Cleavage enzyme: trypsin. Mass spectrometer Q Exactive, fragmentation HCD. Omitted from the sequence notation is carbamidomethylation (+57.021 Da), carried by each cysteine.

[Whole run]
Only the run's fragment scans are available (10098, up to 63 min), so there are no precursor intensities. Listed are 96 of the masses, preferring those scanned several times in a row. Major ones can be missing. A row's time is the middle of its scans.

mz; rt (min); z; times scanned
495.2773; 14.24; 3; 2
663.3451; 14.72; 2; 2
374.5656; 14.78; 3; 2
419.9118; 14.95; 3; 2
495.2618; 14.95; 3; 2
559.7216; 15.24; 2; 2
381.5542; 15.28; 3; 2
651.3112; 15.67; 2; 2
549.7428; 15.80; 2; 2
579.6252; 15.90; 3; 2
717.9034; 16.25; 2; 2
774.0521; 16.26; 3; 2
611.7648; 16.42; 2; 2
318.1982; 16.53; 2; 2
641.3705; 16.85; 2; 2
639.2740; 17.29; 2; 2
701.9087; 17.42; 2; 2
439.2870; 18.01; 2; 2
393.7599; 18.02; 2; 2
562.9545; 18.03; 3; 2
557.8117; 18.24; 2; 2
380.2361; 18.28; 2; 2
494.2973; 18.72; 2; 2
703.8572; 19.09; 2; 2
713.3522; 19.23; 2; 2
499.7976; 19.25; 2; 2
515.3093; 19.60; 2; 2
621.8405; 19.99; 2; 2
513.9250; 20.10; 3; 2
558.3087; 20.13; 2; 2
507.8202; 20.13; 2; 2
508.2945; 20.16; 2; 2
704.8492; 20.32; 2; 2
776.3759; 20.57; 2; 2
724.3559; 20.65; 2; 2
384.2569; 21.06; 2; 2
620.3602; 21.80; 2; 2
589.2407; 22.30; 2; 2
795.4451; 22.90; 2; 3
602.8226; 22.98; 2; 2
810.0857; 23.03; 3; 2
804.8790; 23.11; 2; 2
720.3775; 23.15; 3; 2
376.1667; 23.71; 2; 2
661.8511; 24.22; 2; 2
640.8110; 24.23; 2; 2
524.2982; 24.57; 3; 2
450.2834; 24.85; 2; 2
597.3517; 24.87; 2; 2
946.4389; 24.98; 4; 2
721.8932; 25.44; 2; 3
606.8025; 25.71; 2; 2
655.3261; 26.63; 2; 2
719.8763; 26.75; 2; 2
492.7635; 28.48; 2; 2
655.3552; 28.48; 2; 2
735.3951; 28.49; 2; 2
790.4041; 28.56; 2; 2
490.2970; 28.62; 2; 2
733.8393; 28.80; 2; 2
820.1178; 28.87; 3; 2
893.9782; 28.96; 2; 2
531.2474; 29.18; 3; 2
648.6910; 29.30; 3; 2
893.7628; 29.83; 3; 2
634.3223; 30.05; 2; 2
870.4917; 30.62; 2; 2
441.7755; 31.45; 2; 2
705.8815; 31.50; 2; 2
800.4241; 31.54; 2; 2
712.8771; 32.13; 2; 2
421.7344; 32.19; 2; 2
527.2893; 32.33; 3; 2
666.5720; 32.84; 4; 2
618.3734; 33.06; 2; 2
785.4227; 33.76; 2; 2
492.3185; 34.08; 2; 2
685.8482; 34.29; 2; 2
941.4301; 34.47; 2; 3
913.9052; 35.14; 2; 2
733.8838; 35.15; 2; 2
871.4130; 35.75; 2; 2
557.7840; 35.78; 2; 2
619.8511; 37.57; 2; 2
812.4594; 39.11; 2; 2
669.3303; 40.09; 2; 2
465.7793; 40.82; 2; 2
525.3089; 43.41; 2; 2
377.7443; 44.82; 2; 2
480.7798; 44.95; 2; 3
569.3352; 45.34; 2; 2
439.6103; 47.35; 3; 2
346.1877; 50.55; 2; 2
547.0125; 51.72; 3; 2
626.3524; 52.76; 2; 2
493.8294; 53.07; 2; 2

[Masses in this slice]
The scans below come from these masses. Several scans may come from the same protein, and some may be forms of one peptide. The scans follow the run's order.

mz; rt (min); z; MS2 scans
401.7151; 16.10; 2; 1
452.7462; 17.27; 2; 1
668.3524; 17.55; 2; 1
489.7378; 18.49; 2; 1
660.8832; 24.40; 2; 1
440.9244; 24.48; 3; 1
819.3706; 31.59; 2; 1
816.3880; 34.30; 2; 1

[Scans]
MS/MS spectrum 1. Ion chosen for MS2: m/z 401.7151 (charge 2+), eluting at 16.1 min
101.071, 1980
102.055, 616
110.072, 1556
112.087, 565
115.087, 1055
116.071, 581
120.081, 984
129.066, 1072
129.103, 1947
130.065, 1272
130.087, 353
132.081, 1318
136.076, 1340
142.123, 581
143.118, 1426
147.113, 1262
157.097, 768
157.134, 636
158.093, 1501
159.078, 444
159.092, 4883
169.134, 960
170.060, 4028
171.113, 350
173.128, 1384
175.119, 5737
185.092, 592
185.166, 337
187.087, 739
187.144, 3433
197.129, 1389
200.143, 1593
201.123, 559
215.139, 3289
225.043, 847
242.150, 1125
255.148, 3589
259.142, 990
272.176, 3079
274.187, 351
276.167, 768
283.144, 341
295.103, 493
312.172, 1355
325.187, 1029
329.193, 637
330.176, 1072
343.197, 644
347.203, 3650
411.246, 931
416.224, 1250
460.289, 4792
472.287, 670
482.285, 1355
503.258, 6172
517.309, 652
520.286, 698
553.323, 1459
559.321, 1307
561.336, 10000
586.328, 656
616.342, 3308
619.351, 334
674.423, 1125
Fragment ions:
112.087 R-NH3 immonium
158.093 y1-NH3
159.092 W immonium
175.119 y1
255.148 y2-NH3
329.193 y3
416.224 y4
503.258 y5
616.342 y6
Candidates, best first: {"WLSSGPR": "confident"}

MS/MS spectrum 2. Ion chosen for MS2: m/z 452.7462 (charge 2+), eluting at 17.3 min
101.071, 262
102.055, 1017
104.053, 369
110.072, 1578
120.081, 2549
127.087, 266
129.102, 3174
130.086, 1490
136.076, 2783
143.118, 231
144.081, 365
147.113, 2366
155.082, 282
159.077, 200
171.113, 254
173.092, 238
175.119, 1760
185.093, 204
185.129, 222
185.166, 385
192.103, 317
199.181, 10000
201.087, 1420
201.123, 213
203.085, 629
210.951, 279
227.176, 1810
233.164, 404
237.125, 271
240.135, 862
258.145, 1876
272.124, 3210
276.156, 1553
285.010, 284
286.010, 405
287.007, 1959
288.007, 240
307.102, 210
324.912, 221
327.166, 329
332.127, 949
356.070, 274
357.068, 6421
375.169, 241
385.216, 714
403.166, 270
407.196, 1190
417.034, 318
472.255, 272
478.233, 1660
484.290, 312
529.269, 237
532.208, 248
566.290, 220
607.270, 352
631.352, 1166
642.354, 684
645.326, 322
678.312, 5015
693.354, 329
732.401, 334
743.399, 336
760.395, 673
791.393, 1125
Fragment ions:
102.055 E immonium
104.053 M immonium
129.102 y1-H2O
130.086 y1-NH3
147.113 y1
173.092 AE-CO internal
185.129 IA internal
199.181 a2
201.087 AE internal
203.085 AM internal
227.176 b2
258.145 y2-H2O
272.124 AEA internal
276.156 y2
332.127 EAM internal
403.166 AEAM internal
407.196 y3
478.233 y4
607.270 y5
678.312 y6
791.393 y7
Candidates, best first: {"LIAEAMEK": "confident"}

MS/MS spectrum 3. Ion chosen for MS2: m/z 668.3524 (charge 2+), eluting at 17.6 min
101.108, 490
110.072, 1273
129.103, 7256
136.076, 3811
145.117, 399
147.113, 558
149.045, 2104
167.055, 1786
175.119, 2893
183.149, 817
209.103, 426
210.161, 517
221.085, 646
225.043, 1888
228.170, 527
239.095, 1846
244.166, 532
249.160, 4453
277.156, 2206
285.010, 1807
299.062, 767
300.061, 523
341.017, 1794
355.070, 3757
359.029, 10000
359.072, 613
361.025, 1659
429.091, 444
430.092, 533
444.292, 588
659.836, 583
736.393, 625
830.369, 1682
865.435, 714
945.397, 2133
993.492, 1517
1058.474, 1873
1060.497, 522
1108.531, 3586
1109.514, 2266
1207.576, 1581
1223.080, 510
Fragment ions:
101.108 a1
136.076 Y immonium
175.119 y1
210.161 b2-H2O
228.170 b2
444.292 y4
659.836 prec-NH3^2
736.393 y6
865.435 y7
993.492 y8
1108.531 y9
1207.576 y10
Candidates, best first: {"KVDQEYEGIVR": "confident"}

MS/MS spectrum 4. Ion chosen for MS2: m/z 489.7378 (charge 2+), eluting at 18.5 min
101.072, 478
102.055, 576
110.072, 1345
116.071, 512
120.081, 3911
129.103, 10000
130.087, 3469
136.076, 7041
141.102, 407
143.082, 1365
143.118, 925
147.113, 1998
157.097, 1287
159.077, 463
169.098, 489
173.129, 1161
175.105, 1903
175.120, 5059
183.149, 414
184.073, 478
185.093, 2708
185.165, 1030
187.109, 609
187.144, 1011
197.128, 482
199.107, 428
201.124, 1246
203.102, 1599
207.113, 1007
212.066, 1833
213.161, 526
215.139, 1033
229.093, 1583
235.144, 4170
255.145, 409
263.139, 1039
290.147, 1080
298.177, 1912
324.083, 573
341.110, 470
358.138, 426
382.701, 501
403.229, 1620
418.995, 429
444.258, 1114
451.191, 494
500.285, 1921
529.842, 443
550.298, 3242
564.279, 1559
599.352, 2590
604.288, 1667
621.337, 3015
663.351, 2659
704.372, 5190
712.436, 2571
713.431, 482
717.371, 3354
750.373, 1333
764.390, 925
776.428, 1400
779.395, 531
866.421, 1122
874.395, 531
Fragment ions:
102.055 E immonium
120.081 F immonium
175.120 y1
212.066 b2-NH3
229.093 b2
290.147 y2
341.110 b3-NH3
358.138 b3
403.229 y3
550.298 y4
621.337 y5
750.373 y6
Candidates, best first: {"NNEAFLDR": "confident"}

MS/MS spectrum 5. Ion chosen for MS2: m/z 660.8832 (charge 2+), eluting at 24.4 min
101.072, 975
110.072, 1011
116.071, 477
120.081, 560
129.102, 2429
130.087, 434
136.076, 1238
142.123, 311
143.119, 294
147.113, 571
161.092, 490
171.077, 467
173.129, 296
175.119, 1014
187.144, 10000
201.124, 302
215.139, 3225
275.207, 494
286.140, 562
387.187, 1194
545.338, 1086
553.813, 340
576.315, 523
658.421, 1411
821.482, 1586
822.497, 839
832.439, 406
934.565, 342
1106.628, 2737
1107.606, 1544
Fragment ions:
129.102 y1-H2O
130.087 y1-NH3
136.076 Y immonium
147.113 y1
187.144 a2
215.139 b2
275.207 y2
286.140 LGD internal
387.187 b4
545.338 y5
553.813 y10^2
658.421 y6
821.482 y7
934.565 y8
1106.628 y10
Candidates, best first: {"TLGDIYLGNVKK": "confident"}

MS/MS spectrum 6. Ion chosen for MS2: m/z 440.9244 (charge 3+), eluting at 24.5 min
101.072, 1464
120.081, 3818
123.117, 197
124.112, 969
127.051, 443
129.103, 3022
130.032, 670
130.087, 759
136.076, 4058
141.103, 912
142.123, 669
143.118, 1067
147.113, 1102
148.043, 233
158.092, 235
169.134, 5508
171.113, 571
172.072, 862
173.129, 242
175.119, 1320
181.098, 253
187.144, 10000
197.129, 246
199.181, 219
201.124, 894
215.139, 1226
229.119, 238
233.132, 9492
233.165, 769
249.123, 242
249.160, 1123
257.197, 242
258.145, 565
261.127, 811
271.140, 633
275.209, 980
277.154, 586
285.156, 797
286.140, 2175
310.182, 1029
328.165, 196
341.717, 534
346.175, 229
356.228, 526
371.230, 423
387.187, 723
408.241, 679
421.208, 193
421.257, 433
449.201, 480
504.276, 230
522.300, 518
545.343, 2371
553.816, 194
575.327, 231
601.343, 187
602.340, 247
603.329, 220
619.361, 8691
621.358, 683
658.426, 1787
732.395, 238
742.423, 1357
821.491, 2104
The same neutral mass as scan 5, in a different charge state and at about the same time. Recurring here: scan 5's b2, b4, y1, y2, y5, y6, y7 and y10^2.
Fragment ions:
129.103 y1-H2O
130.087 y1-NH3
136.076 Y immonium
147.113 y1
187.144 a2
197.129 b2-H2O
215.139 b2
257.197 y2-H2O
271.140 GNV internal
275.209 y2
285.156 LGN internal
286.140 LGD internal
387.187 b4
449.201 GDIY internal
545.343 y5
553.816 y10^2
658.426 y6
821.491 y7
Candidates, best first: {"TLGDIYLGNVKK": "confident"}

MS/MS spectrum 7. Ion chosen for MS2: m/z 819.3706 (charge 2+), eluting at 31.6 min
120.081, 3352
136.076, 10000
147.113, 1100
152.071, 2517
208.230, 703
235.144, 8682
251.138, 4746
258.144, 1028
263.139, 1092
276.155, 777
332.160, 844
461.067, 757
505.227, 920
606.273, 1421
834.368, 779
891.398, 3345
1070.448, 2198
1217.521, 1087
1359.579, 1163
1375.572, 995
Fragment ions:
120.081 F immonium
136.076 Y immonium
147.113 y1
235.144 a2
258.144 y2-H2O
263.139 b2
276.155 y2
332.160 b3-H2O
505.227 y4
606.273 y5
891.398 y8
Candidates, best first: {"YVSSFYGDLTNDEK": "confident"}

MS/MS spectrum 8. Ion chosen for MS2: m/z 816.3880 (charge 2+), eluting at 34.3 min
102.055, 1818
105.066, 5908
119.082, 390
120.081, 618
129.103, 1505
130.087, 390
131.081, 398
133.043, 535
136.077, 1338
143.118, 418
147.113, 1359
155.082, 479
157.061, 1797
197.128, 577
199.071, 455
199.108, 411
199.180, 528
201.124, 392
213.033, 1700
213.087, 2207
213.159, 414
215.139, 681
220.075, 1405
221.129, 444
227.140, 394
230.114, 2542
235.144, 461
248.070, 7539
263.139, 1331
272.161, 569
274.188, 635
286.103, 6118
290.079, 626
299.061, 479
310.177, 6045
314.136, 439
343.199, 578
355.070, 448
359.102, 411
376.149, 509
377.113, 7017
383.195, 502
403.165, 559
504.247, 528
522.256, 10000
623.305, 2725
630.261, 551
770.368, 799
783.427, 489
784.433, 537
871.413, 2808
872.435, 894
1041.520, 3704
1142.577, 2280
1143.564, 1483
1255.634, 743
Fragment ions:
102.055 E immonium
120.081 F immonium
129.103 y1-H2O
130.087 y1-NH3
133.043 C(cam) immonium
136.077 Y immonium
147.113 y1
197.128 LT-H2O internal
199.108 TP internal
213.087 PD internal
215.139 LT internal
220.075 a2
248.070 b2
272.161 LTG internal
290.079 CE internal
310.177 y2
314.136 TPD internal
359.102 b3-H2O
376.149 PDY internal
377.113 b3
403.165 CEL internal
504.247 y4-H2O
522.256 y4
623.305 y5
630.261 b6-H2O
770.368 y6
871.413 y7
1041.520 y9
1142.577 y10
Candidates, best first: {"SCELTGITFTPDYK": "confident"}

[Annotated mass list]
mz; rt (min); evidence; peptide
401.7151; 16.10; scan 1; WLSSGPR
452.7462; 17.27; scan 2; LIAEAMEK
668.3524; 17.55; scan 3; KVDQEYEGIVR
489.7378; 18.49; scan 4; NNEAFLDR
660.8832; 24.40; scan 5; TLGDIYLGNVKK
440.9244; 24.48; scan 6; TLGDIYLGNVKK
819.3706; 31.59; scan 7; YVSSFYGDLTNDEK
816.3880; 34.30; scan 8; SCELTGITFTPDYK